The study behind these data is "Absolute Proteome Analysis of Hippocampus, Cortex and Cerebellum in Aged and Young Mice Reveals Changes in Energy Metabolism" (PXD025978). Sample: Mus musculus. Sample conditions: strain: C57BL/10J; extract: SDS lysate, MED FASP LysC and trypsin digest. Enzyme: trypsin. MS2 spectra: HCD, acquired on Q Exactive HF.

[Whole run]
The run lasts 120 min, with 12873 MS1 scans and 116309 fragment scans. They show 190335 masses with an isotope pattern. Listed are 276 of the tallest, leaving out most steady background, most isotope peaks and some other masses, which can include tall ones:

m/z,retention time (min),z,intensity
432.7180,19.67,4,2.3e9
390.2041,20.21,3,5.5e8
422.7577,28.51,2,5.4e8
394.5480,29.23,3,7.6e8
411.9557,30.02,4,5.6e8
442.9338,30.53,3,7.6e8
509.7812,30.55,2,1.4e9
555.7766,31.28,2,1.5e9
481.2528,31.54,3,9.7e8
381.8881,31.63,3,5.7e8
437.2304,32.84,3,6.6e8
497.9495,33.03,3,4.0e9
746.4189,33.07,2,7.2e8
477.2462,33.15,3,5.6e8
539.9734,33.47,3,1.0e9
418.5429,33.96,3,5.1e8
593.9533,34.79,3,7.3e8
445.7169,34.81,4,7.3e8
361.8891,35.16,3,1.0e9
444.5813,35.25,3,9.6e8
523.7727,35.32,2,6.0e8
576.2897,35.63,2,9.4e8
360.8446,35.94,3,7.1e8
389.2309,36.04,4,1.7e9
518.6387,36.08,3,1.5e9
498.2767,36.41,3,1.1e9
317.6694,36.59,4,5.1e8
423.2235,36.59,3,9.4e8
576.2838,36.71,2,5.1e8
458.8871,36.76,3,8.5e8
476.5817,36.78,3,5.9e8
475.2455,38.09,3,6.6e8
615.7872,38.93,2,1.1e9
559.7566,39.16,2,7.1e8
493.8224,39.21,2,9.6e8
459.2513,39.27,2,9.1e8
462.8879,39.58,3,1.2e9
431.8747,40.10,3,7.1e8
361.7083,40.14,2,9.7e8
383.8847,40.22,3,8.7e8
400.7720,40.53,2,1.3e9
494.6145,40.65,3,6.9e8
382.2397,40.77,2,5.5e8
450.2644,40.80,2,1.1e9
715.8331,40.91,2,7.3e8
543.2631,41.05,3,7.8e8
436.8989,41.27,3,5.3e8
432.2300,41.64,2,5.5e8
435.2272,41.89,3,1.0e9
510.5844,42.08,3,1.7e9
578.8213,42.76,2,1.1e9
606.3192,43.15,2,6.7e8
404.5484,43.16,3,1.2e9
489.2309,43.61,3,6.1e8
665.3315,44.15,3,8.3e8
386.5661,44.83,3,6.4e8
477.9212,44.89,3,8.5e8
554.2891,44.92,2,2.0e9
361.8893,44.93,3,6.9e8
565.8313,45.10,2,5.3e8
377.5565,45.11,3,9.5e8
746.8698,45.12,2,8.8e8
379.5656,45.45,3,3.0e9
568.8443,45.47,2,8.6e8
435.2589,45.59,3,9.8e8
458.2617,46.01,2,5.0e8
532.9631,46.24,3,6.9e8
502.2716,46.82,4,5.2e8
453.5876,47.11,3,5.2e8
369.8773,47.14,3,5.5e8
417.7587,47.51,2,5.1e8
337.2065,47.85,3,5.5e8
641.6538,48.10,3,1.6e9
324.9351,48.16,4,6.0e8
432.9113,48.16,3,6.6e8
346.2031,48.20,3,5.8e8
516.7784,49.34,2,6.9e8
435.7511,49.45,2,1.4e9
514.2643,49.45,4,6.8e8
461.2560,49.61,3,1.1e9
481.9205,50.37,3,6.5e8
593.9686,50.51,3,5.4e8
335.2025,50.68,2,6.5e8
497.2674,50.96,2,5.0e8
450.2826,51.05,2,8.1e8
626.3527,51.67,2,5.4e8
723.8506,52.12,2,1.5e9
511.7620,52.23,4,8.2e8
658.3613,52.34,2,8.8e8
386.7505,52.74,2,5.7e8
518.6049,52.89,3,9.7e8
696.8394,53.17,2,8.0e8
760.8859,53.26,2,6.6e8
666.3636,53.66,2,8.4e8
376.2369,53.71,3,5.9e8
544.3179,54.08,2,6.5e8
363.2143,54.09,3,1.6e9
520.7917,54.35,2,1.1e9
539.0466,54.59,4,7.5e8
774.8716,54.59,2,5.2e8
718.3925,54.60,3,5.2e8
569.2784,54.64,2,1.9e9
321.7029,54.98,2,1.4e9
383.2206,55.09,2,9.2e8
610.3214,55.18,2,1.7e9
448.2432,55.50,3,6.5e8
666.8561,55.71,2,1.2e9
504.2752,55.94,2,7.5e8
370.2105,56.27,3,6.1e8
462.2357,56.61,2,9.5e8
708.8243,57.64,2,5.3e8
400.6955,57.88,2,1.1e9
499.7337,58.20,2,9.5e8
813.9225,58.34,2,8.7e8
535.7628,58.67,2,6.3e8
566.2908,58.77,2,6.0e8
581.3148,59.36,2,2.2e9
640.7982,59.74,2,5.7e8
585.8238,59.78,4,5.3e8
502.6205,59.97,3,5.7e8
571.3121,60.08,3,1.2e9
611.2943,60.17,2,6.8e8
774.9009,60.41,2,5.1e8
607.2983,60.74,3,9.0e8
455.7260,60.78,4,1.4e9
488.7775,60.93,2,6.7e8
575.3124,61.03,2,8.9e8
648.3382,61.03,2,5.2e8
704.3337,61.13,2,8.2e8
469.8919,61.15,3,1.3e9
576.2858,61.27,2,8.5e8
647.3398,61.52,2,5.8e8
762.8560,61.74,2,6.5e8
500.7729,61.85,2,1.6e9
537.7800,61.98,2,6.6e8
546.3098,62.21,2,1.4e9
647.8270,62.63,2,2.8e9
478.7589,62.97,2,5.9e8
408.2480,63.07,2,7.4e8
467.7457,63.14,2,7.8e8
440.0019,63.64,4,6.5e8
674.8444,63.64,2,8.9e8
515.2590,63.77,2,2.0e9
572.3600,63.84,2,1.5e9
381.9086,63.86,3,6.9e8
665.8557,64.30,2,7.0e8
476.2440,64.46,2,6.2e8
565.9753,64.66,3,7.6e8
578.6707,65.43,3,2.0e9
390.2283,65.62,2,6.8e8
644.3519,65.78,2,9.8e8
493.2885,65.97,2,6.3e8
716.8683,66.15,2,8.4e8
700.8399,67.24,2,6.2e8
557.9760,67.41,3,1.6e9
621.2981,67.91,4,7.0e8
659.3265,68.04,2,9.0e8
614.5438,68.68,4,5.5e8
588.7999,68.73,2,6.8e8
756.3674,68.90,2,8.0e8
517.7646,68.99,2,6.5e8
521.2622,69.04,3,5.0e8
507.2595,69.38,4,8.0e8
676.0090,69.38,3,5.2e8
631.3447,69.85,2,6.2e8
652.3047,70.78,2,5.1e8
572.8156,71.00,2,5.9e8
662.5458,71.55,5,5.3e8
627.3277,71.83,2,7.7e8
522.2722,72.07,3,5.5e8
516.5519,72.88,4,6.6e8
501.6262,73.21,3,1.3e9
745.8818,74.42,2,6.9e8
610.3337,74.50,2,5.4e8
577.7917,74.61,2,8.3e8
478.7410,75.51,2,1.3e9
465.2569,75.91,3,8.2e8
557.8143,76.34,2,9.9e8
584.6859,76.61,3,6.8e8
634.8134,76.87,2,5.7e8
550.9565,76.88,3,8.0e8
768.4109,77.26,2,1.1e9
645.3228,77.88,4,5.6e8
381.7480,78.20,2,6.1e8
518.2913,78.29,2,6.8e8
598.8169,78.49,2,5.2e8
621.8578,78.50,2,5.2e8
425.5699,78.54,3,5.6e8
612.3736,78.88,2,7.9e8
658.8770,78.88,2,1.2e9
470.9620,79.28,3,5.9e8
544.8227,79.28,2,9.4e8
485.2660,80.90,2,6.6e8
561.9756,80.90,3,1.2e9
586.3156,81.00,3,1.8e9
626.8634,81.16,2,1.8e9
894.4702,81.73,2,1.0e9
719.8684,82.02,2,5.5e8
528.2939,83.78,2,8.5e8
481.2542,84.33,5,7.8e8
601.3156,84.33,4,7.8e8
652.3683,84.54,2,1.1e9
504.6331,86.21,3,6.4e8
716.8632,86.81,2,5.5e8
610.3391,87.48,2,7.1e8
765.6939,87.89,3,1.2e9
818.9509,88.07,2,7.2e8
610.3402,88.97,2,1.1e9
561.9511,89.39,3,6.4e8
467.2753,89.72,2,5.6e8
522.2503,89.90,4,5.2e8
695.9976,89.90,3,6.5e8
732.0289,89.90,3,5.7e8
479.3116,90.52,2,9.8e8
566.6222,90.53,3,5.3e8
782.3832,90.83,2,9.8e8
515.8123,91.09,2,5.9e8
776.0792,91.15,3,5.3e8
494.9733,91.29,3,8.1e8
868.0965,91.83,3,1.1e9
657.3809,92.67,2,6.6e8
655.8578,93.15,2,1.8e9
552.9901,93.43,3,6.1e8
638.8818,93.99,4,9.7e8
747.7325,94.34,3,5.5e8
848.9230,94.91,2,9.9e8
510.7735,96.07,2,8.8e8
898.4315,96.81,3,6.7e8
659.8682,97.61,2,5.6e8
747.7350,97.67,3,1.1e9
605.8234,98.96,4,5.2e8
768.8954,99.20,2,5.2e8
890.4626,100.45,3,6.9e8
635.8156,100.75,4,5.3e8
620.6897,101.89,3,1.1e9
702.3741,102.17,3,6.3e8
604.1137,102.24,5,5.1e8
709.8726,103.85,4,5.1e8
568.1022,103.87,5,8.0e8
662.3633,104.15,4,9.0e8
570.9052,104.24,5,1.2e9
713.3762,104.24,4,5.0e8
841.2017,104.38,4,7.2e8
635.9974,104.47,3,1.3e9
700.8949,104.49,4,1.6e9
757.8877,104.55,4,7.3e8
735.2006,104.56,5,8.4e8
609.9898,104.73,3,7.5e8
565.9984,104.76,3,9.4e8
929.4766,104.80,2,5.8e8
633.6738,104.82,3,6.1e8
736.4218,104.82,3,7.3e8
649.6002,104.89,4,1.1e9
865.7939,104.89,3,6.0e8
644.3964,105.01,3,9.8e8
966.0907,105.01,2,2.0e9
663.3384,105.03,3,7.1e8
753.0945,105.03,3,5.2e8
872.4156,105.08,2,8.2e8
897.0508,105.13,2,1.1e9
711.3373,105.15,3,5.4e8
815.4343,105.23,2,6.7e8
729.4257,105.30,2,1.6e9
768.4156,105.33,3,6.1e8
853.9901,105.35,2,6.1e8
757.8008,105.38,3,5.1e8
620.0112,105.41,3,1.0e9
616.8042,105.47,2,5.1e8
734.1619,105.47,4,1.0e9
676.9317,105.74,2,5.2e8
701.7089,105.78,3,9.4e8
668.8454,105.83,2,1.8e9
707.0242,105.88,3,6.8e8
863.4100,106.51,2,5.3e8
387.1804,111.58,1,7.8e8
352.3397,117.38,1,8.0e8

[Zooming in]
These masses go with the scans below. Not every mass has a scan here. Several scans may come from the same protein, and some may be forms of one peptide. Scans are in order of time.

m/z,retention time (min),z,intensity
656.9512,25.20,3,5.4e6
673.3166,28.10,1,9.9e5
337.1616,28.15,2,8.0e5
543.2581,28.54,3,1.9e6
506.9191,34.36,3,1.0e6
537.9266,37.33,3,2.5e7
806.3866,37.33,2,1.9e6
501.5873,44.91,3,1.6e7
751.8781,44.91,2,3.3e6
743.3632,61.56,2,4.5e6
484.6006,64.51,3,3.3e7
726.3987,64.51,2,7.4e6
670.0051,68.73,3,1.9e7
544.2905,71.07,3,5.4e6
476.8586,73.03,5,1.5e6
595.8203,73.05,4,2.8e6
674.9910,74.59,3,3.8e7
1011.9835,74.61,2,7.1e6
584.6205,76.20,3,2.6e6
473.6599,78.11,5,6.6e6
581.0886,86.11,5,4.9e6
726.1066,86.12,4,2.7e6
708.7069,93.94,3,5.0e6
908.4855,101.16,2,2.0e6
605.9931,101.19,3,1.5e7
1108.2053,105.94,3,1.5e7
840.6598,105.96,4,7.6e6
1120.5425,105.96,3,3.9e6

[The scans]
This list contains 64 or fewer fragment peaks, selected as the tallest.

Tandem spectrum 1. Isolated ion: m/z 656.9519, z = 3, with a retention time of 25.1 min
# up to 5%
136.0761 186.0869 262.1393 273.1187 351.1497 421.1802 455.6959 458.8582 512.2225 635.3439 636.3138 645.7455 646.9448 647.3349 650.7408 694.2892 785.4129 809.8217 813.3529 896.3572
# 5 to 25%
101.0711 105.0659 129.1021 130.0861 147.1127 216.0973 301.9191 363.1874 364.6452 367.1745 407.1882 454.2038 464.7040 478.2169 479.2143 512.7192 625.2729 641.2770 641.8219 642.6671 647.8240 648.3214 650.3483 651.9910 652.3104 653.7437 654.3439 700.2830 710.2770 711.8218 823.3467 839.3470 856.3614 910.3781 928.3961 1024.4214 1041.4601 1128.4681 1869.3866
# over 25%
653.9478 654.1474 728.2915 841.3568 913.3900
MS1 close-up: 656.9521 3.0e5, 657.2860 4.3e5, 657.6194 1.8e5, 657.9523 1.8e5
Proposed sequence: ATGHSGGGCISQGQSYDTDK (prob. 0.99)
Source protein: Ketosamine-3-kinase (Fn3krp, Q8K274)
Fragment matches: 147.1127 [y1]; 262.1393 [y2]; 363.1874 [y3]; 478.2169 [y4]; 641.2770 [y5]; 856.3614 [y7]; 913.3900 [y8]; 1041.4601 [y9]; 1128.4681 [y10]; 367.1745 [b4]; 454.2038 [b5]; 625.2729 [b8]; 728.2915 [b9]; 364.6452 [b9(2+)]; 841.3568 [b10]; 421.1802 [b10(2+)]; 928.3961 [b11]; 464.7040 [b11(2+)]; 129.1021 [y1-H2O]; 130.0861 [y1-NH3]; 839.3470 [y7-NH3]; 896.3572 [y8-NH3]; 1024.4214 [y9-NH3]; 512.2225 [y9-H2O(2+)]; 512.7192 [y9-NH3(2+)]; 710.2770 [b9-H2O]; 823.3467 [b10-H2O]; 910.3781 [b11-H2O]; 455.6959 [b11-H2O(2+)]; 700.2830 [a9]; 186.0869 [internal QG]; 216.0973 [internal SQ]; 273.1187 [internal SQG]; 101.0711 [immonium Q]; 136.0761 [immonium Y]

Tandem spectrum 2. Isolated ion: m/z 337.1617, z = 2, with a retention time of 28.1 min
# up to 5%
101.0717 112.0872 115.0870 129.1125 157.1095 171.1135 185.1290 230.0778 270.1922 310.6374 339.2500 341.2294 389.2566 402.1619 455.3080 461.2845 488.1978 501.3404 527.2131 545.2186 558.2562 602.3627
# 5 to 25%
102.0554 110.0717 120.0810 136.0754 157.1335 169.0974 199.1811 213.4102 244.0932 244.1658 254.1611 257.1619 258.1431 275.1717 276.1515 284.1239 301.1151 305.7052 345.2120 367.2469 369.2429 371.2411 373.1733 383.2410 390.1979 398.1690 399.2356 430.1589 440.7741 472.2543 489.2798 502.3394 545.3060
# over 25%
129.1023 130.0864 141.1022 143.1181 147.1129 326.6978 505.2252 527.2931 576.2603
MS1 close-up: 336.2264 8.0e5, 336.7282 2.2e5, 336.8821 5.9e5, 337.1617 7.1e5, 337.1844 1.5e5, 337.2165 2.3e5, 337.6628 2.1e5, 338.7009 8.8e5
Proposed sequence: GGDAEPK (prob. 0.85)
Source protein: Nhs protein (Nhs, B7ZWM3)
Fragment matches: 147.1129 [y1]; 244.1658 [y2]; 230.0778 [b3]; 301.1151 [b4]; 430.1589 [b5]; 527.2131 [b6]; 129.1023 [y1-H2O]; 130.0864 [y1-NH3]; 402.1619 [a5]; 102.0554 [immonium E]

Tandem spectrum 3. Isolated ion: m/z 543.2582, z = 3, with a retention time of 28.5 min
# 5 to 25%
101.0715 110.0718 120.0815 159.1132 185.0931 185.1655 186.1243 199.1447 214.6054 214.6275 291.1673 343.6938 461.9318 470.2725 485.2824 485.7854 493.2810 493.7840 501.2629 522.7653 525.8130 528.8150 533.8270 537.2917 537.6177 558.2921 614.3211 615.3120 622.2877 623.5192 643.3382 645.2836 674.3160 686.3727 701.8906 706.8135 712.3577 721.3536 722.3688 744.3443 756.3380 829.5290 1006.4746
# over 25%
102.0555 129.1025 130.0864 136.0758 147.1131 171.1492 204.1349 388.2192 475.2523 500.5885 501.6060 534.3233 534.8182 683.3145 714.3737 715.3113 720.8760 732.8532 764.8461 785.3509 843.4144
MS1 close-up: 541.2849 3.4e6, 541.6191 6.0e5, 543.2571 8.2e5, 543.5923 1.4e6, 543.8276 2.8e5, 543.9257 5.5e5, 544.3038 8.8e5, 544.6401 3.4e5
Proposed sequence: VVCRANAEYM(+15.99)SPSGK (prob. 0.99)
Source protein: Metaxin-2 (Mtx2, O88441)
Fragment matches: 147.1131 [y1]; 204.1349 [y2]; 291.1673 [y3]; 388.2192 [y4]; 475.2523 [y5]; 622.2877 [y6]; 785.3509 [y7]; 715.3113 [y13(2+)]; 764.8461 [y14(2+)]; 199.1447 [b2]; 643.3382 [b6]; 714.3737 [b7]; 843.4144 [b8]; 1006.4746 [b9]; 129.1025 [y1-H2O]; 130.0864 [y1-NH3]; 186.1243 [y2-H2O]; 558.2921 [y6-CH4SO]; 721.3536 [y7-CH4SO]; 683.3145 [y13-CH4SO(2+)]; 732.8532 [y14-CH4SO(2+)]; 756.3380 [y14-NH3(2+)]; 171.1492 [a2]; 185.0931 [internal SP]; 102.0555 [immonium E]; 136.0758 [immonium Y]

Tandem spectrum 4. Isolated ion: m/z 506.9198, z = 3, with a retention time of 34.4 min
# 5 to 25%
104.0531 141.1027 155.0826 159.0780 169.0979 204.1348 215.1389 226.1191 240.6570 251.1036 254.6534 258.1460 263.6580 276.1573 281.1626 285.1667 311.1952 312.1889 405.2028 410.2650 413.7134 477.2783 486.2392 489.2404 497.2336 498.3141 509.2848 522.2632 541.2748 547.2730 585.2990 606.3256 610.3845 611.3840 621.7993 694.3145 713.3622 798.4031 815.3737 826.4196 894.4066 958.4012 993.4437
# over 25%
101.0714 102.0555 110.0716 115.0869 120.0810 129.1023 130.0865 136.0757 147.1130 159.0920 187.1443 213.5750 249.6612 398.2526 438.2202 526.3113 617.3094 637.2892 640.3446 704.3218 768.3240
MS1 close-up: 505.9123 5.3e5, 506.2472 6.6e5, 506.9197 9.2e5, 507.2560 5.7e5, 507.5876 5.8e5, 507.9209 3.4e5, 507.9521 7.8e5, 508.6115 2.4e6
Proposed sequence: QRIQPQMDM(+15.99)VEK (prob. 0.99)
Source protein: Ketosamine-3-kinase (Fn3krp, Q8K274)
Fragment matches: 147.1130 [y1]; 276.1573 [y2]; 522.2632 [y4]; 637.2892 [y5]; 768.3240 [y6]; 993.4437 [y8]; 285.1667 [b2]; 398.2526 [b3]; 526.3113 [b4]; 263.6580 [b4(2+)]; 312.1889 [b5(2+)]; 129.1023 [y1-H2O]; 130.0865 [y1-NH3]; 258.1460 [y2-H2O]; 509.2848 [b4-NH3]; 254.6534 [b4-H2O(2+)]; 606.3256 [b5-NH3]; 101.0714 [a1]; 498.3141 [a4]; 102.0555 [immonium E]; 104.0531 [immonium M]
Probably mixed in: EREAVQLM(+15.99)AEAEK (3+, m/z 507.25): 547.2730 [y5]; 585.2990 [b5]; 694.3145 [y6]; 713.3622 [b6]

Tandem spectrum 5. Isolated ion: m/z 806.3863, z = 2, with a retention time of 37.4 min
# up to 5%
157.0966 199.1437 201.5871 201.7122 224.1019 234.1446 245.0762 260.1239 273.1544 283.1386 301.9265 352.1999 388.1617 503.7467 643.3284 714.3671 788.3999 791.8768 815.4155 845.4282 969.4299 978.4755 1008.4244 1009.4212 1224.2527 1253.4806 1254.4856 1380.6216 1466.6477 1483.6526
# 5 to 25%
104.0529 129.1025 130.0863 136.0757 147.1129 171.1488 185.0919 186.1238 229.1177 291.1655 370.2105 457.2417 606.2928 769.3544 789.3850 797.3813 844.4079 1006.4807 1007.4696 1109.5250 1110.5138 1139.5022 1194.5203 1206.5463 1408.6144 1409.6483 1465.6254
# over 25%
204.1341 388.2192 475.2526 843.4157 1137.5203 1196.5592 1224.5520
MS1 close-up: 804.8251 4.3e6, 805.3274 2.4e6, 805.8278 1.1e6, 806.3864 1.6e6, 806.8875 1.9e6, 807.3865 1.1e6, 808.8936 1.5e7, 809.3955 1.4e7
Compared with scan 3, this peptide measures about 15.99 Da lighter. The peaks in common include that scan's b7, b8, b9, y1, y2, y3, y4 and y5. Moved by the same mass: scan 3's y6 to 606.2928, y7 to 769.3544.
Proposed sequence: VVCRANAEYMSPSGK (prob. 0.99)
Source protein: Metaxin-2 (Mtx2, O88441)
Fragment matches: 147.1129 [y1]; 204.1341 [y2]; 291.1655 [y3]; 388.2192 [y4]; 475.2526 [y5]; 606.2928 [y6]; 769.3544 [y7]; 969.4299 [y9]; 199.1437 [b2]; 643.3284 [b6]; 714.3671 [b7]; 843.4157 [b8]; 1006.4807 [b9]; 503.7467 [b9(2+)]; 1137.5203 [b10]; 1224.5520 [b11]; 1408.6144 [b13]; 129.1025 [y1-H2O]; 130.0863 [y1-NH3]; 186.1238 [y2-H2O]; 273.1544 [y3-H2O]; 370.2105 [y4-H2O]; 457.2417 [y5-H2O]; 1206.5463 [b11-H2O]; 171.1488 [a2]; 815.4155 [a8]; 1109.5250 [a10]; 1196.5592 [a11]; 797.3813 [prec-H2O(2+)]; 157.0966 [internal SP-CO]; 185.0919 [internal SP]; 104.0529 [immonium M]; 136.0757 [immonium Y]

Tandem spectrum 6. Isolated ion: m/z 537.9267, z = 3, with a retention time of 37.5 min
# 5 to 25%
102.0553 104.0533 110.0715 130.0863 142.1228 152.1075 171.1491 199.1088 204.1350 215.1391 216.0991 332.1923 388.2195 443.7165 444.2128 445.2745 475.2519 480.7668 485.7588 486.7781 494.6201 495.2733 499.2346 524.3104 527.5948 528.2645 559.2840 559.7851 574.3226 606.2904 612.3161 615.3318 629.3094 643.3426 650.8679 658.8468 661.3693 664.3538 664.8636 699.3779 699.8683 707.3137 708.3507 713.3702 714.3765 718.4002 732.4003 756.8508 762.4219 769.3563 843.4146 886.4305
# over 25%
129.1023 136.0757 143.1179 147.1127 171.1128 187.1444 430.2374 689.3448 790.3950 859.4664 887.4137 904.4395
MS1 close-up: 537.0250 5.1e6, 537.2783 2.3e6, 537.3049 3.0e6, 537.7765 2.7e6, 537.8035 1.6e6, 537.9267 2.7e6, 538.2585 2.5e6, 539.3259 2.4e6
The same neutral mass as scan 5, in a different charge state and at about the same time. The peaks in common include scan 5's b7, b8, y1, y2, y4, y5, y6 and y7.
Proposed sequence: VVCRANAEYMSPSGK (prob. 0.99)
Source protein: Metaxin-2 (Mtx2, O88441)
Fragment matches: 147.1127 [y1]; 204.1350 [y2]; 388.2195 [y4]; 475.2519 [y5]; 606.2904 [y6]; 769.3563 [y7]; 707.3137 [y13(2+)]; 756.8508 [y14(2+)]; 643.3426 [b6]; 714.3765 [b7]; 843.4146 [b8]; 129.1023 [y1-H2O]; 130.0863 [y1-NH3]; 171.1491 [a2]; 102.0553 [immonium E]; 104.0533 [immonium M]; 136.0757 [immonium Y]

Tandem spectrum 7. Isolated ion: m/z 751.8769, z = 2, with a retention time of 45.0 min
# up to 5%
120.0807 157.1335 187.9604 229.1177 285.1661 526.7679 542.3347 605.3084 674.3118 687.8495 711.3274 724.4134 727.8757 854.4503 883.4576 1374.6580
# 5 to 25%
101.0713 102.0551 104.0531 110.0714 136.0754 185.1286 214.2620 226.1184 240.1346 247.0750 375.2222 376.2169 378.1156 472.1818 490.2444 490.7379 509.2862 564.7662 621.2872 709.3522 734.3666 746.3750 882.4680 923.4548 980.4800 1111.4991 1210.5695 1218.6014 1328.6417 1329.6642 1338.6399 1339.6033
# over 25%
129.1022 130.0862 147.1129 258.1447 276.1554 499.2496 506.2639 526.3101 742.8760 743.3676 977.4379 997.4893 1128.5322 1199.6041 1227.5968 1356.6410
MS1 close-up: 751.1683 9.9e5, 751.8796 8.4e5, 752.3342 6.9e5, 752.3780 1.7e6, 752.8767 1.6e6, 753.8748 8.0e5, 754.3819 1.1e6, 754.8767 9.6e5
Compared with scan 4, the neutral mass is about 16.00 Da lighter. Shared peaks include scan 4's b2, b4, y1 and y2. Shifted by that mass: that scan's y4 to 506.2639, y5 to 621.2872, y8 to 977.4379.
Proposed sequence: QRIQPQMDMVEK (prob. 0.99)
Source protein: Ketosamine-3-kinase (Fn3krp, Q8K274)
Fragment matches: 147.1129 [y1]; 276.1554 [y2]; 375.2222 [y3]; 506.2639 [y4]; 621.2872 [y5]; 977.4379 [y8]; 1218.6014 [y10]; 687.8495 [y11(2+)]; 285.1661 [b2]; 526.3101 [b4]; 376.2169 [b6(2+)]; 882.4680 [b7]; 997.4893 [b8]; 499.2496 [b8(2+)]; 1128.5322 [b9]; 564.7662 [b9(2+)]; 1227.5968 [b10]; 1356.6410 [b11]; 129.1022 [y1-H2O]; 130.0862 [y1-NH3]; 258.1447 [y2-H2O]; 509.2862 [b4-NH3]; 980.4800 [b8-NH3]; 490.2444 [b8-H2O(2+)]; 490.7379 [b8-NH3(2+)]; 1111.4991 [b9-NH3]; 1210.5695 [b10-NH3]; 605.3084 [b10-H2O(2+)]; 1338.6399 [b11-H2O]; 1339.6033 [b11-NH3]; 101.0713 [a1]; 1199.6041 [a10]; 1328.6417 [a11]; 742.8760 [prec-H2O(2+)]; 743.3676 [prec-NH3(2+)]; 226.1184 [internal QP]; 229.1177 [internal VE]; 247.0750 [internal MD]; 378.1156 [internal MDM]; 102.0551 [immonium E]; 104.0531 [immonium M]

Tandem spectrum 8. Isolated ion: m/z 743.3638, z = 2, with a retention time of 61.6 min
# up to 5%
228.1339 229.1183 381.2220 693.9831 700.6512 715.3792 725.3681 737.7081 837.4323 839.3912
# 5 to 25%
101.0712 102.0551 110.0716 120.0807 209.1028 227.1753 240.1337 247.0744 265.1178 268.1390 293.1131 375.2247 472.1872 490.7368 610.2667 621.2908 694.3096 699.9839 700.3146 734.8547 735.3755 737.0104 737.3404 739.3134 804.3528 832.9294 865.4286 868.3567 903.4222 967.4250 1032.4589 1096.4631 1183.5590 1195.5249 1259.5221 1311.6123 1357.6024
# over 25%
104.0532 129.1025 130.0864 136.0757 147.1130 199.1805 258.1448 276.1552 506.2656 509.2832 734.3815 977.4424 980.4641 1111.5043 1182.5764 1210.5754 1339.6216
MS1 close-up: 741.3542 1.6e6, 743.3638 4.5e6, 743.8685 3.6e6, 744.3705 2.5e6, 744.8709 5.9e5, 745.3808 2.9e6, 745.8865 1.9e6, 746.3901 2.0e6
Against scan 7, this peptide measures about 17.03 Da lighter. Shared peaks include scan 7's y1, y2, y3, y4, y5 and y8. Shifted by that mass, divided by the ion's charge: that scan's b2 to 268.1390, b4 to 509.2832, b7 to 865.4286, b8 to 980.4641, b8(2+) to 490.7368.
Proposed sequence: (-17.03)-QRIQPQMDMVEK (prob. 0.99)
Source protein: Ketosamine-3-kinase (Fn3krp, Q8K274)
Fragment matches: 147.1130 [y1]; 276.1552 [y2]; 375.2247 [y3]; 506.2656 [y4]; 621.2908 [y5]; 977.4424 [y8]; 268.1390 [b2]; 381.2220 [b3]; 509.2832 [b4]; 865.4286 [b7]; 980.4641 [b8]; 490.7368 [b8(2+)]; 1111.5043 [b9]; 1210.5754 [b10]; 1339.6216 [b11]; 129.1025 [y1-H2O]; 130.0864 [y1-NH3]; 258.1448 [y2-H2O]; 1182.5764 [a10]; 1311.6123 [a11]; 734.8547 [prec-NH3(2+)]; 229.1183 [internal VE]; 247.0744 [internal MD]; 472.1872 [internal PQMD]; 101.0712 [immonium Q]; 102.0551 [immonium E]; 104.0532 [immonium M]
Probably mixed in: LIYEVEEM(+15.99)GGMAK (2+, m/z 743.35): 227.1753 [b2]; 610.2667 [y6]; 739.3134 [y7]; 868.3567 [y8]; 967.4250 [y9]; 1096.4631 [y10]; 1259.5221 [y11]

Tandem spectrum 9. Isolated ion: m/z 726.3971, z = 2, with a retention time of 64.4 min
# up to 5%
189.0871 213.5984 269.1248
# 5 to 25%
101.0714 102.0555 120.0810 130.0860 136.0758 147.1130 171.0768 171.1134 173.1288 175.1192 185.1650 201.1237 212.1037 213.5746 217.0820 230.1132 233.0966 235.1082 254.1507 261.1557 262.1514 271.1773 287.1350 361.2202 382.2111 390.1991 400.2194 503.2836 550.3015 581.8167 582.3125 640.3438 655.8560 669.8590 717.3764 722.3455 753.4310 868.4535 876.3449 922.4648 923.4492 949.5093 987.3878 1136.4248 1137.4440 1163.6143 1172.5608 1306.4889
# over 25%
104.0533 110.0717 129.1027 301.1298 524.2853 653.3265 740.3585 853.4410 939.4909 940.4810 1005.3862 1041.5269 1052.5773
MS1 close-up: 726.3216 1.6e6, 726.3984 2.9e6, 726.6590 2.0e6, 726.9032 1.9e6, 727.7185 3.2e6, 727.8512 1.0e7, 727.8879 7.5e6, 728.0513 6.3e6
Proposed sequence: LGTQLADLHLENK (prob. 0.99)
Source protein: Ketosamine-3-kinase (Fn3krp, Q8K274)
Fragment matches: 147.1130 [y1]; 261.1557 [y2]; 390.1991 [y3]; 503.2836 [y4]; 640.3438 [y5]; 753.4310 [y6]; 868.4535 [y7]; 939.4909 [y8]; 1052.5773 [y9]; 669.8590 [y12(2+)]; 171.1134 [b2]; 400.2194 [b4]; 949.5093 [b9]; 129.1027 [y1-H2O]; 130.0860 [y1-NH3]; 922.4648 [y8-NH3]; 1163.6143 [y10-NH3]; 581.8167 [y10-H2O(2+)]; 582.3125 [y10-NH3(2+)]; 254.1507 [b3-H2O]; 382.2111 [b4-H2O]; 269.1248 [internal GTQ-H2O]; 287.1350 [internal GTQ]; 101.0714 [immonium Q]; 102.0555 [immonium E]; 110.0717 [immonium H]

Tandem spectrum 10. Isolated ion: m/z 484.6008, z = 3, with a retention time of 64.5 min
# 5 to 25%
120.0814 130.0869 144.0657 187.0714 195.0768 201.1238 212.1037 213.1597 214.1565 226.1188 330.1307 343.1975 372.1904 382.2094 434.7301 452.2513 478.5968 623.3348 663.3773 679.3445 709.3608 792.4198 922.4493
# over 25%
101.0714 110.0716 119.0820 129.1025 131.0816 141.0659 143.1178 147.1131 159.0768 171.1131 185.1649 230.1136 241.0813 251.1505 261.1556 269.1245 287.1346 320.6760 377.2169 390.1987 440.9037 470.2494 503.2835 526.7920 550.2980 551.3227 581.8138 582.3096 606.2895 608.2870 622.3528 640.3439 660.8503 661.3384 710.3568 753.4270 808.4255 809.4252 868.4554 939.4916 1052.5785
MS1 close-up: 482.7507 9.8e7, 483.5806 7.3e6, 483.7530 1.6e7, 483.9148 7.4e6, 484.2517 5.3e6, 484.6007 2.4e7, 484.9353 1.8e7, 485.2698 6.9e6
Same neutral mass as scan 9, in a different charge state and at about the same time. Shared peaks include scan 9's y2, y3, y4, y5, y6, y7, y8 and y9.
Proposed sequence: LGTQLADLHLENK (prob. 0.99)
Source protein: Ketosamine-3-kinase (Fn3krp, Q8K274)
Fragment matches: 147.1131 [y1]; 261.1556 [y2]; 131.0816 [y2(2+)]; 390.1987 [y3]; 503.2835 [y4]; 640.3439 [y5]; 320.6760 [y5(2+)]; 753.4270 [y6]; 377.2169 [y6(2+)]; 868.4554 [y7]; 434.7301 [y7(2+)]; 939.4916 [y8]; 470.2494 [y8(2+)]; 1052.5785 [y9]; 526.7920 [y9(2+)]; 171.1131 [b2]; 129.1025 [y1-H2O]; 130.0869 [y1-NH3]; 372.1904 [y3-H2O]; 581.8138 [y10-H2O(2+)]; 582.3096 [y10-NH3(2+)]; 660.8503 [y12-H2O(2+)]; 661.3384 [y12-NH3(2+)]; 382.2094 [b4-H2O]; 143.1178 [a2]; 478.5968 [prec-H2O(3+)]; 141.0659 [internal GT-H2O]; 159.0768 [internal GT]; 187.0714 [internal AD]; 212.1037 [internal TQ-H2O]; 230.1136 [internal TQ]; 251.1505 [internal LH]; 269.1245 [internal GTQ-H2O]; 287.1346 [internal GTQ]; 343.1975 [internal TQL]; 101.0714 [immonium Q]; 110.0716 [immonium H]

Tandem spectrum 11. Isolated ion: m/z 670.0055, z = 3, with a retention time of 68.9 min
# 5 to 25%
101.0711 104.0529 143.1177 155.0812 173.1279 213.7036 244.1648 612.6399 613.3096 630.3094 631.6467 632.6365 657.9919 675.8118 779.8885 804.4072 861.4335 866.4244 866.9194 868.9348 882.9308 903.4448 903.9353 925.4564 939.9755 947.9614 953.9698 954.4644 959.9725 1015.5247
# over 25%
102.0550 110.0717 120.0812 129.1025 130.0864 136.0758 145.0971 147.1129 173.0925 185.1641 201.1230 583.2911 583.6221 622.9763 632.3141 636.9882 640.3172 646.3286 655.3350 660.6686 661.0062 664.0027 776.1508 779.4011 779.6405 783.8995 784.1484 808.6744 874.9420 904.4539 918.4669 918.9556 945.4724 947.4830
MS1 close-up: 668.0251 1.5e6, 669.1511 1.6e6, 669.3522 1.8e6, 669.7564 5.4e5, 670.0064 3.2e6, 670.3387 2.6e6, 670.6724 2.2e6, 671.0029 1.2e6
Proposed sequence: none found

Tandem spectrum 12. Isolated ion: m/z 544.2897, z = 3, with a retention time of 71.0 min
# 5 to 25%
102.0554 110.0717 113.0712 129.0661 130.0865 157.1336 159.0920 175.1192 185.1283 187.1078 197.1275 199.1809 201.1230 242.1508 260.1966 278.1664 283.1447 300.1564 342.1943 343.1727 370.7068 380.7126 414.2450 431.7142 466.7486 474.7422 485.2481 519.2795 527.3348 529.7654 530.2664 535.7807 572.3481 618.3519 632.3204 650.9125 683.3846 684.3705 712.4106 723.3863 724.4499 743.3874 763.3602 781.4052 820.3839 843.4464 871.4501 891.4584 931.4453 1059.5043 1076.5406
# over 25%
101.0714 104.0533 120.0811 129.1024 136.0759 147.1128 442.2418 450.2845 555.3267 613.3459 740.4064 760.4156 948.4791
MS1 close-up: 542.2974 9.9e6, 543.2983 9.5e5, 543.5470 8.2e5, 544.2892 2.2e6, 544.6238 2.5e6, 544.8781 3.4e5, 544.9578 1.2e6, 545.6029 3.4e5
Proposed sequence: RDAVLQGMFYFRK (prob. 0.99)
Source protein: Glutamate--cysteine ligase catalytic subunit (Gclc, P97494)
Fragment matches: 147.1128 [y1]; 450.2845 [y3]; 613.3459 [y4]; 760.4156 [y5]; 380.7126 [y5(2+)]; 891.4584 [y6]; 948.4791 [y7]; 474.7422 [y7(2+)]; 1076.5406 [y8]; 343.1727 [b3]; 442.2418 [b4]; 555.3267 [b5]; 278.1664 [b5(2+)]; 683.3846 [b6]; 342.1943 [b6(2+)]; 740.4064 [b7]; 370.7068 [b7(2+)]; 871.4501 [b8]; 129.1024 [y1-H2O]; 130.0865 [y1-NH3]; 743.3874 [y5-NH3]; 931.4453 [y7-NH3]; 1059.5043 [y8-NH3]; 723.3863 [b7-NH3]; 414.2450 [a4]; 527.3348 [a5]; 712.4106 [a7]; 843.4464 [a8]; 242.1508 [internal LQ]; 101.0714 [immonium Q]; 104.0533 [immonium M]; 120.0811 [immonium F]; 136.0759 [immonium Y]

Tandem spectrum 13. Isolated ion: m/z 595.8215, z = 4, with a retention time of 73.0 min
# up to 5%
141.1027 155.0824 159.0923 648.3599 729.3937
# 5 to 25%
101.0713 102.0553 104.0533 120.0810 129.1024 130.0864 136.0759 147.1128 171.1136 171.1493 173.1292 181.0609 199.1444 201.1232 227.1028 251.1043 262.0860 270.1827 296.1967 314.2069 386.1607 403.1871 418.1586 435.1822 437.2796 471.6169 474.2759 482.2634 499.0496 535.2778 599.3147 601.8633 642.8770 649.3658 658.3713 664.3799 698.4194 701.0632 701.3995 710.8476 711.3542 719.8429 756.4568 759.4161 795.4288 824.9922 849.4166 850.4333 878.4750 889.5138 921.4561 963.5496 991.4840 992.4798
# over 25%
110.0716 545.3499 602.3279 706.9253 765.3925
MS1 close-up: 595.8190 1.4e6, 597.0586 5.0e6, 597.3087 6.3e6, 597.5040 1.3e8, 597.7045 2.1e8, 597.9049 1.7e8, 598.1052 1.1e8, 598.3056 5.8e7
Proposed sequence: NM(+15.99)QNVEHVPLTLDRAMRLVK (prob. 0.90)
Source protein: Proteasome subunit beta type-1 (Psmb1, O09061)
Fragment matches: 147.1128 [y1]; 437.2796 [y7(2+)]; 601.8633 [y10(2+)]; 706.9253 [y12(2+)]; 471.6169 [y12(3+)]; 756.4568 [y13(2+)]; 824.9922 [y14(2+)]; 889.5138 [y15(2+)]; 664.3799 [y17(3+)]; 262.0860 [b2]; 435.1822 [b7(2+)]; 129.1024 [y1-H2O]; 130.0864 [y1-NH3]; 698.4194 [y12-NH3(2+)]; 101.0713 [immonium Q]; 102.0553 [immonium E]; 104.0533 [immonium M]; 110.0716 [immonium H]

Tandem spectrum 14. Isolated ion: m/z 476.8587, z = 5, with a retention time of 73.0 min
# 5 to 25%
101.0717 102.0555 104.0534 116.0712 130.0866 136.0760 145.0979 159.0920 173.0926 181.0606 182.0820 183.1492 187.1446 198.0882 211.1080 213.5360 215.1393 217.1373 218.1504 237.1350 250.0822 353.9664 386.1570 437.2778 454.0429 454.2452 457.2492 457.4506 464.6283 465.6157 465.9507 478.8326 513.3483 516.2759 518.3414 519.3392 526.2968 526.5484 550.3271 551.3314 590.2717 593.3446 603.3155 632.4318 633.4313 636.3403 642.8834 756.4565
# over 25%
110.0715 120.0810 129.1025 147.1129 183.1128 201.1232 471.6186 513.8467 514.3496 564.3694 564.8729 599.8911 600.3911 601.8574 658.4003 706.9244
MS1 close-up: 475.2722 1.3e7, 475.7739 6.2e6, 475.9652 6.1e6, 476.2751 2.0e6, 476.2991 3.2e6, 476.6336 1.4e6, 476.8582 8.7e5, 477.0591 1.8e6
The same neutral mass as scan 13, at another charge and at about the same time. Shared peaks include that scan's y1, y7(2+), y10(2+), y12(2+), y12(3+) and y13(2+).
Proposed sequence: NM(+15.99)QNVEHVPLTLDRAMRLVK (prob. 0.90)
Source protein: Proteasome subunit beta type-1 (Psmb1, O09061)
Fragment matches: 147.1129 [y1]; 437.2778 [y7(2+)]; 551.3314 [y9(2+)]; 601.8574 [y10(2+)]; 658.4003 [y11(2+)]; 706.9244 [y12(2+)]; 471.6186 [y12(3+)]; 756.4565 [y13(2+)]; 550.3271 [y14(3+)]; 593.3446 [y15(3+)]; 129.1025 [y1-H2O]; 130.0866 [y1-NH3]; 198.0882 [b2-CH4SO]; 101.0717 [immonium Q]; 102.0555 [immonium E]; 104.0534 [immonium M]; 110.0715 [immonium H]

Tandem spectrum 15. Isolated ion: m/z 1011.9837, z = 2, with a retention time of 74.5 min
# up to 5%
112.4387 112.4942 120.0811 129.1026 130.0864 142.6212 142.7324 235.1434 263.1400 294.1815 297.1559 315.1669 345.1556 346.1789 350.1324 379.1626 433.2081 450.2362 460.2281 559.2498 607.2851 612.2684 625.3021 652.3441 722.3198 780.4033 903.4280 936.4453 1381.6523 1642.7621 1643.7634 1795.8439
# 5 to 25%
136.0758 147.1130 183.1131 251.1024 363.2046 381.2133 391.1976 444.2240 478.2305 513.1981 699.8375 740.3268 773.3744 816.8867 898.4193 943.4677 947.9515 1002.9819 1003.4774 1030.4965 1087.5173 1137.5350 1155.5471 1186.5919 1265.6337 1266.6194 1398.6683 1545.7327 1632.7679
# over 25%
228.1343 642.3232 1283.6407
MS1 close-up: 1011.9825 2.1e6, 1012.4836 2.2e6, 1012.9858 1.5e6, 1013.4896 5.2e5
Proposed sequence: GAVYSFDPVGSYQRDSFK (prob. 0.99)
Source protein: Proteasome subunit beta type-1 (Psmb1, O09061)
Fragment matches: 147.1130 [y1]; 294.1815 [y2]; 381.2133 [y3]; 652.3441 [y5]; 780.4033 [y6]; 943.4677 [y7]; 1030.4965 [y8]; 1087.5173 [y9]; 1186.5919 [y10]; 1283.6407 [y11]; 642.3232 [y11(2+)]; 1398.6683 [y12]; 699.8375 [y12(2+)]; 1545.7327 [y13]; 773.3744 [y13(2+)]; 1632.7679 [y14]; 816.8867 [y14(2+)]; 1795.8439 [y15]; 898.4193 [y15(2+)]; 947.9515 [y16(2+)]; 228.1343 [b3]; 391.1976 [b4]; 478.2305 [b5]; 625.3021 [b6]; 740.3268 [b7]; 936.4453 [b9]; 1642.7621 [b15]; 129.1026 [y1-H2O]; 130.0864 [y1-NH3]; 363.2046 [y3-H2O]; 1265.6337 [y11-H2O]; 1266.6194 [y11-NH3]; 1381.6523 [y12-NH3]; 607.2851 [b6-H2O]; 722.3198 [b7-H2O]; 450.2362 [a5]; 1002.9819 [prec-H2O(2+)]; 1003.4774 [prec-NH3(2+)]; 235.1434 [internal VY-CO]; 251.1024 [internal YS]; 263.1400 [internal VY]; 350.1324 [internal SFD]; 379.1626 [internal SYQ]; 513.1981 [internal YSFD]; 120.0811 [immonium F]; 136.0758 [immonium Y]; 1643.7634 [b15+i]

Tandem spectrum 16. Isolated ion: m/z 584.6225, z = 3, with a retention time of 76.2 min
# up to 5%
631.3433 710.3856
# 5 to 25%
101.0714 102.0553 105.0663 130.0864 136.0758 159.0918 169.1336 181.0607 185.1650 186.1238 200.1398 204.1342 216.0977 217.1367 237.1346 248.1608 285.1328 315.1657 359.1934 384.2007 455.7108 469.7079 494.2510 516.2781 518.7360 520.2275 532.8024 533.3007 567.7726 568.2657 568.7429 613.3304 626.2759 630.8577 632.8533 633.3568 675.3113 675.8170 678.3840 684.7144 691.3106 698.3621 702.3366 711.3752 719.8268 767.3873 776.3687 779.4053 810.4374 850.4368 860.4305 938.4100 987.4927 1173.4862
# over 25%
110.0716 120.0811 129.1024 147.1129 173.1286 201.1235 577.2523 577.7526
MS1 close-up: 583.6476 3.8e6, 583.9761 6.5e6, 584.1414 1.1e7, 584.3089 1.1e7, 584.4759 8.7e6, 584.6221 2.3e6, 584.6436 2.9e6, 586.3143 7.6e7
Proposed sequence: TVIGCSGFHGDCLTLTK (prob. 0.99)
Source protein: Proteasome subunit beta type-1 (Psmb1, O09061)
Fragment matches: 147.1129 [y1]; 248.1608 [y2]; 678.3840 [y6]; 850.4368 [y8]; 987.4927 [y9]; 494.2510 [y9(2+)]; 691.3106 [y13(2+)]; 719.8268 [y14(2+)]; 776.3687 [y15(2+)]; 201.1235 [b2]; 129.1024 [y1-H2O]; 130.0864 [y1-NH3]; 173.1286 [a2]; 285.1328 [internal FH]; 110.0716 [immonium H]; 120.0811 [immonium F]

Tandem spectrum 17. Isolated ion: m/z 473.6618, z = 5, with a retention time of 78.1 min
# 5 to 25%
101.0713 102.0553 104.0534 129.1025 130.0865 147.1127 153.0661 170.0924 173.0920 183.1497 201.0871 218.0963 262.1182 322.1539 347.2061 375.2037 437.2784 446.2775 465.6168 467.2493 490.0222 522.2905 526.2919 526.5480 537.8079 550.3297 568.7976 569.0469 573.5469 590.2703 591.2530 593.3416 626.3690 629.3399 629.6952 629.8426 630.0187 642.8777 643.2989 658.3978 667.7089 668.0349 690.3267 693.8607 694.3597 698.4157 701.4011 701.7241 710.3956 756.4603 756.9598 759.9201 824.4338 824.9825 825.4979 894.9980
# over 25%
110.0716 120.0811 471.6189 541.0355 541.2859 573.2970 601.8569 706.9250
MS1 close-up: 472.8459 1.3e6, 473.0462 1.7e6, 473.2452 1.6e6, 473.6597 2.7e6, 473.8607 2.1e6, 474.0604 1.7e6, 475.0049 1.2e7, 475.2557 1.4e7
Relative to scan 13, the neutral mass is about 15.98 Da lighter. The peaks in common include that scan's y1, y7(2+), y10(2+), y12(2+), y12(3+), y13(2+) and y14(2+).
Proposed sequence: NMQNVEHVPLTLDRAMRLVK (prob. 0.90)
Source protein: Proteasome subunit beta type-1 (Psmb1, O09061)
Fragment matches: 147.1127 [y1]; 437.2784 [y7(2+)]; 601.8569 [y10(2+)]; 658.3978 [y11(2+)]; 706.9250 [y12(2+)]; 471.6189 [y12(3+)]; 756.4603 [y13(2+)]; 824.9825 [y14(2+)]; 550.3297 [y14(3+)]; 593.3416 [y15(3+)]; 626.3690 [y16(3+)]; 129.1025 [y1-H2O]; 130.0865 [y1-NH3]; 698.4157 [y12-NH3(2+)]; 218.0963 [a2]; 101.0713 [immonium Q]; 102.0553 [immonium E]; 104.0534 [immonium M]; 110.0716 [immonium H]; 756.9598 [y13(2+)+i]

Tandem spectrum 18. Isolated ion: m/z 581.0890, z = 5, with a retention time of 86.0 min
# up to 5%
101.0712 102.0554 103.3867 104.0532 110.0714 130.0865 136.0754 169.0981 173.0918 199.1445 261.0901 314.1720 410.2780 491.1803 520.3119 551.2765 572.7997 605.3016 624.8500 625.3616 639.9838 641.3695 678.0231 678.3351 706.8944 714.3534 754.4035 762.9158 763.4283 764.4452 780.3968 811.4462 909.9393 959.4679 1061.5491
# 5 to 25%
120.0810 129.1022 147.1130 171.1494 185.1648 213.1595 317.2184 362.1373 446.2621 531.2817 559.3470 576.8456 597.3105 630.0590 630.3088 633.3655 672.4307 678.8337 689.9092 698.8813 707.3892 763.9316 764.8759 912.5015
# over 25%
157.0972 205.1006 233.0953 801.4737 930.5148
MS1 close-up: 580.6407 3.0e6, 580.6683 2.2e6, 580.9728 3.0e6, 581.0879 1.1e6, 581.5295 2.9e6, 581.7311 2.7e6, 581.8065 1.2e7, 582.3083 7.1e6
Proposed sequence: VVDAPGGGSMLVMEHLDMRYLSSHATK (prob. 0.90)
Source protein: Ketosamine-3-kinase (Fn3krp, Q8K274)
Fragment matches: 147.1130 [y1]; 597.3105 [y10(2+)]; 909.9393 [y15(2+)]; 959.4679 [y16(2+)]; 639.9838 [y16(3+)]; 199.1445 [b2]; 314.1720 [b3]; 129.1022 [y1-H2O]; 130.0865 [y1-NH3]; 171.1494 [a2]; 102.0554 [immonium E]; 104.0532 [immonium M]; 110.0714 [immonium H]; 136.0754 [immonium Y]
Probably mixed in: TMEEILEGLK (2+, m/z 581.81): 233.0953 [b2]; 317.2184 [y3]; 362.1373 [b3]; 446.2621 [y4]; 491.1803 [b4]; 559.3470 [y5]; 672.4307 [y6]; 801.4737 [y7]; 930.5148 [y8]

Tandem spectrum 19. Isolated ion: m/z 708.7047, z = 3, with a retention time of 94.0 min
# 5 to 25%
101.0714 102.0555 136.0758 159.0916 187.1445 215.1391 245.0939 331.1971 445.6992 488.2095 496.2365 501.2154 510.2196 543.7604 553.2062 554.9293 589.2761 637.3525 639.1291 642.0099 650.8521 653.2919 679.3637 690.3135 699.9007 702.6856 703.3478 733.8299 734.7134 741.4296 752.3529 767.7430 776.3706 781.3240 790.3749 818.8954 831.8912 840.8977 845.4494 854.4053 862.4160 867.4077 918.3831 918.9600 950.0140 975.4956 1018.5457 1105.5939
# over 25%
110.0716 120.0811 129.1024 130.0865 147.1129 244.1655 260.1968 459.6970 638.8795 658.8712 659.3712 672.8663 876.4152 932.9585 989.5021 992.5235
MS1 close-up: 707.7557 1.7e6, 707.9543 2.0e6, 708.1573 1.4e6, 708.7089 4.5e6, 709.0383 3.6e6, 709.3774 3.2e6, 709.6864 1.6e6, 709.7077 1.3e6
Proposed sequence: AEARRMFEGEMASLTAILK (prob. 0.99)
Source protein: Ketosamine-3-kinase (Fn3krp, Q8K274)
Fragment matches: 147.1129 [y1]; 260.1968 [y2]; 187.1445 [y3(2+)]; 642.0099 [y17(3+)]; 589.2761 [b10(2+)]; 690.3135 [b12(2+)]; 733.8299 [b13(2+)]; 790.3749 [b14(2+)]; 840.8977 [b15(2+)]; 876.4152 [b16(2+)]; 932.9585 [b17(2+)]; 989.5021 [b18(2+)]; 129.1024 [y1-H2O]; 130.0865 [y1-NH3]; 831.8912 [b15-H2O(2+)]; 867.4077 [b16-H2O(2+)]; 102.0555 [immonium E]; 120.0811 [immonium F]

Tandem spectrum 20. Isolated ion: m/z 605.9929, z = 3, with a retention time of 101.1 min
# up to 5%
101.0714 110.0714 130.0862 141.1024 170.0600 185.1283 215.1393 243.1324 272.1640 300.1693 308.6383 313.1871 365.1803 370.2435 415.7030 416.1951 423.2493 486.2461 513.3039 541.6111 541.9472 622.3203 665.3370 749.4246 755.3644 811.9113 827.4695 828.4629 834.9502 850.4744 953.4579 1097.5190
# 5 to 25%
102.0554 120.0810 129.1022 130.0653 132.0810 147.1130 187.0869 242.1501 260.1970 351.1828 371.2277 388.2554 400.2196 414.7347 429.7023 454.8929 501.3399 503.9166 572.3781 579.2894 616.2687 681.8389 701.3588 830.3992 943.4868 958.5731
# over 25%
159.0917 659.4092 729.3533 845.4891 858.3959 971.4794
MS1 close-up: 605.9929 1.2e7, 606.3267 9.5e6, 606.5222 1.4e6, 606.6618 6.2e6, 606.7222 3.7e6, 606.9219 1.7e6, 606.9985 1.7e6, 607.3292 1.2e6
Proposed sequence: SGDREALELWSALQLK (prob. 0.99)
Source protein: Ketosamine-3-kinase (Fn3krp, Q8K274)
Fragment matches: 147.1130 [y1]; 260.1970 [y2]; 388.2554 [y3]; 501.3399 [y4]; 572.3781 [y5]; 659.4092 [y6]; 845.4891 [y7]; 423.2493 [y7(2+)]; 958.5731 [y8]; 616.2687 [b6]; 308.6383 [b6(2+)]; 729.3533 [b7]; 365.1803 [b7(2+)]; 858.3959 [b8]; 429.7023 [b8(2+)]; 971.4794 [b9]; 486.2461 [b9(2+)]; 579.2894 [b10(2+)]; 129.1022 [y1-H2O]; 130.0862 [y1-NH3]; 370.2435 [y3-H2O]; 371.2277 [y3-NH3]; 828.4629 [y7-NH3]; 414.7347 [y7-NH3(2+)]; 701.3588 [a7]; 830.3992 [a8]; 943.4868 [a9]; 185.1283 [internal AL]; 215.1393 [internal LE-CO]; 242.1501 [internal LQ]; 243.1324 [internal LE]; 300.1693 [internal LW]; 313.1871 [internal ALQ]; 400.2196 [internal SALQ]; 101.0714 [immonium Q]; 102.0554 [immonium E]; 159.0917 [immonium W]

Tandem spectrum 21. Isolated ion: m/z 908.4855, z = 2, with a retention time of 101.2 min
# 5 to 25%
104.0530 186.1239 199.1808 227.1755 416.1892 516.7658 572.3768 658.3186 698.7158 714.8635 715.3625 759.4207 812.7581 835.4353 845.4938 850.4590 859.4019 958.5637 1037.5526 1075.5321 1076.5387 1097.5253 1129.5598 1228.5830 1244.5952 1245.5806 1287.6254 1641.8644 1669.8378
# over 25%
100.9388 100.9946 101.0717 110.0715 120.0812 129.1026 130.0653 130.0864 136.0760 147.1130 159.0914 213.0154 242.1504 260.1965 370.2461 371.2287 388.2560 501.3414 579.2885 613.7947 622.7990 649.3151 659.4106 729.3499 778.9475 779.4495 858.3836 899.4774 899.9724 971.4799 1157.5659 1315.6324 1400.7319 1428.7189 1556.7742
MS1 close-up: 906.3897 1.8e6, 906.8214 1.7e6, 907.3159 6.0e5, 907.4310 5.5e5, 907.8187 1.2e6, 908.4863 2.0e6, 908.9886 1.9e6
Same neutral mass as scan 20, in a different charge state and at about the same time. The peaks in common include scan 20's y1, y2, y3, y4, y5, y6, y7 and y8.
Proposed sequence: SGDREALELWSALQLK (prob. 0.99)
Source protein: Ketosamine-3-kinase (Fn3krp, Q8K274)
Fragment matches: 147.1130 [y1]; 260.1965 [y2]; 388.2560 [y3]; 501.3414 [y4]; 572.3768 [y5]; 659.4106 [y6]; 845.4938 [y7]; 958.5637 [y8]; 778.9475 [y13(2+)]; 416.1892 [b4]; 729.3499 [b7]; 858.3836 [b8]; 971.4799 [b9]; 1157.5659 [b10]; 579.2885 [b10(2+)]; 1244.5952 [b11]; 622.7990 [b11(2+)]; 1315.6324 [b12]; 658.3186 [b12(2+)]; 1428.7189 [b13]; 714.8635 [b13(2+)]; 1556.7742 [b14]; 1669.8378 [b15]; 835.4353 [b15(2+)]; 129.1026 [y1-H2O]; 130.0864 [y1-NH3]; 370.2461 [y3-H2O]; 371.2287 [y3-NH3]; 613.7947 [b11-H2O(2+)]; 649.3151 [b12-H2O(2+)]; 1129.5598 [a10]; 1641.8644 [a15]; 899.4774 [prec-H2O(2+)]; 899.9724 [prec-NH3(2+)]; 242.1504 [internal LQ]; 101.0717 [immonium Q]; 159.0914 [immonium W]; 715.3625 [b13(2+)+i]; 779.4495 [y13(2+)+i]

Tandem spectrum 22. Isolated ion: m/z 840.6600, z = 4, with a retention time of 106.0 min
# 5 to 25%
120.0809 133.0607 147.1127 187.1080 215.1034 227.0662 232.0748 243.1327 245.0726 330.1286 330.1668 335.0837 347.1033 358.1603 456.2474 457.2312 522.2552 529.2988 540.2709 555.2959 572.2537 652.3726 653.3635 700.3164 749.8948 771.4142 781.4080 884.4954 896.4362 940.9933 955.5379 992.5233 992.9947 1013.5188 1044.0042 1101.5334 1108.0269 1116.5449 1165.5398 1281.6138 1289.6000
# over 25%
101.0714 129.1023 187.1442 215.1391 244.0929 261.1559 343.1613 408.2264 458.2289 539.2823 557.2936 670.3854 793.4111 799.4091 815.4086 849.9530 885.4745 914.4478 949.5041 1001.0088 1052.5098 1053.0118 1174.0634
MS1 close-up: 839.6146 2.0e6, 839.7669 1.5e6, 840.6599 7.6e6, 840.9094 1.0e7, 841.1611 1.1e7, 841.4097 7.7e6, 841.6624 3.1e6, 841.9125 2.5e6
Proposed sequence: TLDQVLEDVDQCCQALSQRLGTQPYFFNK (prob. 0.99)
Source protein: Metaxin-2 (Mtx2, O88441)
Fragment matches: 147.1127 [y1]; 261.1559 [y2]; 408.2264 [y3]; 555.2959 [y4]; 815.4086 [y6]; 1101.5334 [y9]; 749.8948 [y12(2+)]; 793.4111 [y13(2+)]; 849.9530 [y14(2+)]; 885.4745 [y15(2+)]; 949.5041 [y16(2+)]; 1001.0088 [y17(2+)]; 1052.5098 [y18(2+)]; 1116.5449 [y19(2+)]; 1174.0634 [y20(2+)]; 215.1391 [b2]; 330.1668 [b3]; 458.2289 [b4]; 557.2936 [b5]; 670.3854 [b6]; 799.4091 [b7]; 914.4478 [b8]; 1013.5188 [b9]; 129.1023 [y1-H2O]; 940.9933 [y16-NH3(2+)]; 1044.0042 [y18-NH3(2+)]; 1108.0269 [y19-NH3(2+)]; 1165.5398 [y20-NH3(2+)]; 539.2823 [b5-H2O]; 540.2709 [b5-NH3]; 652.3726 [b6-H2O]; 653.3635 [b6-NH3]; 781.4080 [b7-H2O]; 896.4362 [b8-H2O]; 187.1442 [a2]; 529.2988 [a5]; 187.1080 [internal DV-CO]; 215.1034 [internal DV]; 232.0748 [internal QC]; 243.1327 [internal LE]; 244.0929 [internal DQ]; 330.1286 [internal DVD]; 335.0837 [internal QCC]; 343.1613 [internal DQV]; 347.1033 [internal DQC]; 358.1603 [internal LED]; 456.2474 [internal LDQV]; 457.2312 [internal VLED]; 572.2537 [internal YFFN]; 101.0714 [immonium Q]; 120.0809 [immonium F]; 1053.0118 [y18(2+)+i]

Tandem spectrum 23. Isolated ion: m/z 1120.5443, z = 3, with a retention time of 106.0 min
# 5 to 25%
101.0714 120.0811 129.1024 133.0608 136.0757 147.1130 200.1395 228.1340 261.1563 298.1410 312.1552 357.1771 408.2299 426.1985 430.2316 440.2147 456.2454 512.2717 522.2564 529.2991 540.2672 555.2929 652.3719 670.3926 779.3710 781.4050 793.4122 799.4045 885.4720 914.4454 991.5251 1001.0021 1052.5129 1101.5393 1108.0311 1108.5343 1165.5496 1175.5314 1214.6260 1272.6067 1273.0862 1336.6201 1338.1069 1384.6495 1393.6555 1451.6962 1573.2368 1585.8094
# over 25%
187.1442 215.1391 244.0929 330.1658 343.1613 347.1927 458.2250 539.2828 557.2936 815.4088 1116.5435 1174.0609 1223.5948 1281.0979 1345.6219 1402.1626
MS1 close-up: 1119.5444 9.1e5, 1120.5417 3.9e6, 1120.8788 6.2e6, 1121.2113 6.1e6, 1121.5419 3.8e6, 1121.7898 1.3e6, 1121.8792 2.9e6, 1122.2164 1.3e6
Same neutral mass as scan 22, in a different charge state and at about the same time. Shared peaks include scan 22's y6, y9, y13(2+), y15(2+), y17(2+), y18(2+), y19(2+) and y20(2+).
Proposed sequence: TLDQVLEDVDQCCQALSQRLGTQPYFFNK (prob. 0.99)
Source protein: Metaxin-2 (Mtx2, O88441)
Fragment matches: 147.1130 [y1]; 261.1563 [y2]; 408.2299 [y3]; 555.2929 [y4]; 815.4088 [y6]; 1101.5393 [y9]; 1214.6260 [y10]; 1585.8094 [y13]; 793.4122 [y13(2+)]; 885.4720 [y15(2+)]; 1001.0021 [y17(2+)]; 1052.5129 [y18(2+)]; 1116.5435 [y19(2+)]; 1174.0609 [y20(2+)]; 1223.5948 [y21(2+)]; 1281.0979 [y22(2+)]; 1345.6219 [y23(2+)]; 1402.1626 [y24(2+)]; 1451.6962 [y25(2+)]; 1573.2368 [y27(2+)]; 215.1391 [b2]; 330.1658 [b3]; 458.2250 [b4]; 557.2936 [b5]; 914.4454 [b8]; 129.1024 [y1-H2O]; 1108.0311 [y19-NH3(2+)]; 1165.5496 [y20-NH3(2+)]; 1336.6201 [y23-H2O(2+)]; 1393.6555 [y24-NH3(2+)]; 312.1552 [b3-H2O]; 440.2147 [b4-H2O]; 539.2828 [b5-H2O]; 540.2672 [b5-NH3]; 652.3719 [b6-H2O]; 781.4050 [b7-H2O]; 187.1442 [a2]; 430.2316 [a4]; 529.2991 [a5]; 200.1395 [internal QV-CO]; 228.1340 [internal QV]; 244.0929 [internal DQ]; 343.1613 [internal DQV]; 357.1771 [internal LDQ]; 456.2454 [internal LDQV]; 101.0714 [immonium Q]; 120.0811 [immonium F]; 136.0757 [immonium Y]; 1108.5343 [y19-NH3(2+)+i]

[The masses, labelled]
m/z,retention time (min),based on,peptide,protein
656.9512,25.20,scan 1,ATGHSGGGCISQGQSYDTDK,Fn3krp
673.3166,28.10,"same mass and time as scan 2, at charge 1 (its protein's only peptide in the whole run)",GGDAEPK,Nhs (rests on one peptide)
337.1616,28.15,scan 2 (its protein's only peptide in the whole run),GGDAEPK,Nhs (rests on one peptide)
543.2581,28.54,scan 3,VVCRANAEYM(+15.99)SPSGK,Mtx2
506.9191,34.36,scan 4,QRIQPQMDM(+15.99)VEK,Fn3krp
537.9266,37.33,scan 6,VVCRANAEYMSPSGK,Mtx2
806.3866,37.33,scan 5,VVCRANAEYMSPSGK,Mtx2
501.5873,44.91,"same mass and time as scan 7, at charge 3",QRIQPQMDMVEK,Fn3krp
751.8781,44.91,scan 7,QRIQPQMDMVEK,Fn3krp
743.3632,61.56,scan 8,(-17.03)-QRIQPQMDMVEK,Fn3krp
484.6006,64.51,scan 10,LGTQLADLHLENK,Fn3krp
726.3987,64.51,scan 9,LGTQLADLHLENK,Fn3krp
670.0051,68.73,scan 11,no label,-
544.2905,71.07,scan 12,RDAVLQGMFYFRK,Gclc
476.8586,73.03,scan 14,NM(+15.99)QNVEHVPLTLDRAMRLVK,Psmb1
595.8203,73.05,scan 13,NM(+15.99)QNVEHVPLTLDRAMRLVK,Psmb1
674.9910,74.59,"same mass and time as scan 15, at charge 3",GAVYSFDPVGSYQRDSFK,Psmb1
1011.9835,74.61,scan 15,GAVYSFDPVGSYQRDSFK,Psmb1
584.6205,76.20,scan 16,TVIGCSGFHGDCLTLTK,Psmb1
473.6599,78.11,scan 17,NMQNVEHVPLTLDRAMRLVK,Psmb1
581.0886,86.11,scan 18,VVDAPGGGSMLVMEHLDMRYLSSHATK,Fn3krp
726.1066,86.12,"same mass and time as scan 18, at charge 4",VVDAPGGGSMLVMEHLDMRYLSSHATK,Fn3krp
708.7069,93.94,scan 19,AEARRMFEGEMASLTAILK,Fn3krp
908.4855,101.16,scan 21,SGDREALELWSALQLK,Fn3krp
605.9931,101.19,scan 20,SGDREALELWSALQLK,Fn3krp
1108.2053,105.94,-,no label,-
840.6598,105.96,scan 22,TLDQVLEDVDQCCQALSQRLGTQPYFFNK,Mtx2
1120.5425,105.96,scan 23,TLDQVLEDVDQCCQALSQRLGTQPYFFNK,Mtx2

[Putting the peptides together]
- Scans 1, 4, 7, 8, 9, 10, 18, 19, 20 and 21: 6 peptides of Ketosamine-3-kinase (Fn3krp, Q8K274). These scans cover residues 16-35, 46-64, 76-115, 171-182 and 184-199 of its 309 residues.
- Scans 3, 5, 6, 22 and 23: 2 peptides of Metaxin-2 (Mtx2, O88441). These scans cover residues 57-71 and 178-206 of its 263 residues.
- Scans 13, 14, 15, 16 and 17: 3 peptides of Proteasome subunit beta type-1 (Psmb1, O09061). These scans cover residues 77-93, 146-163 and 184-203 of its 240 residues.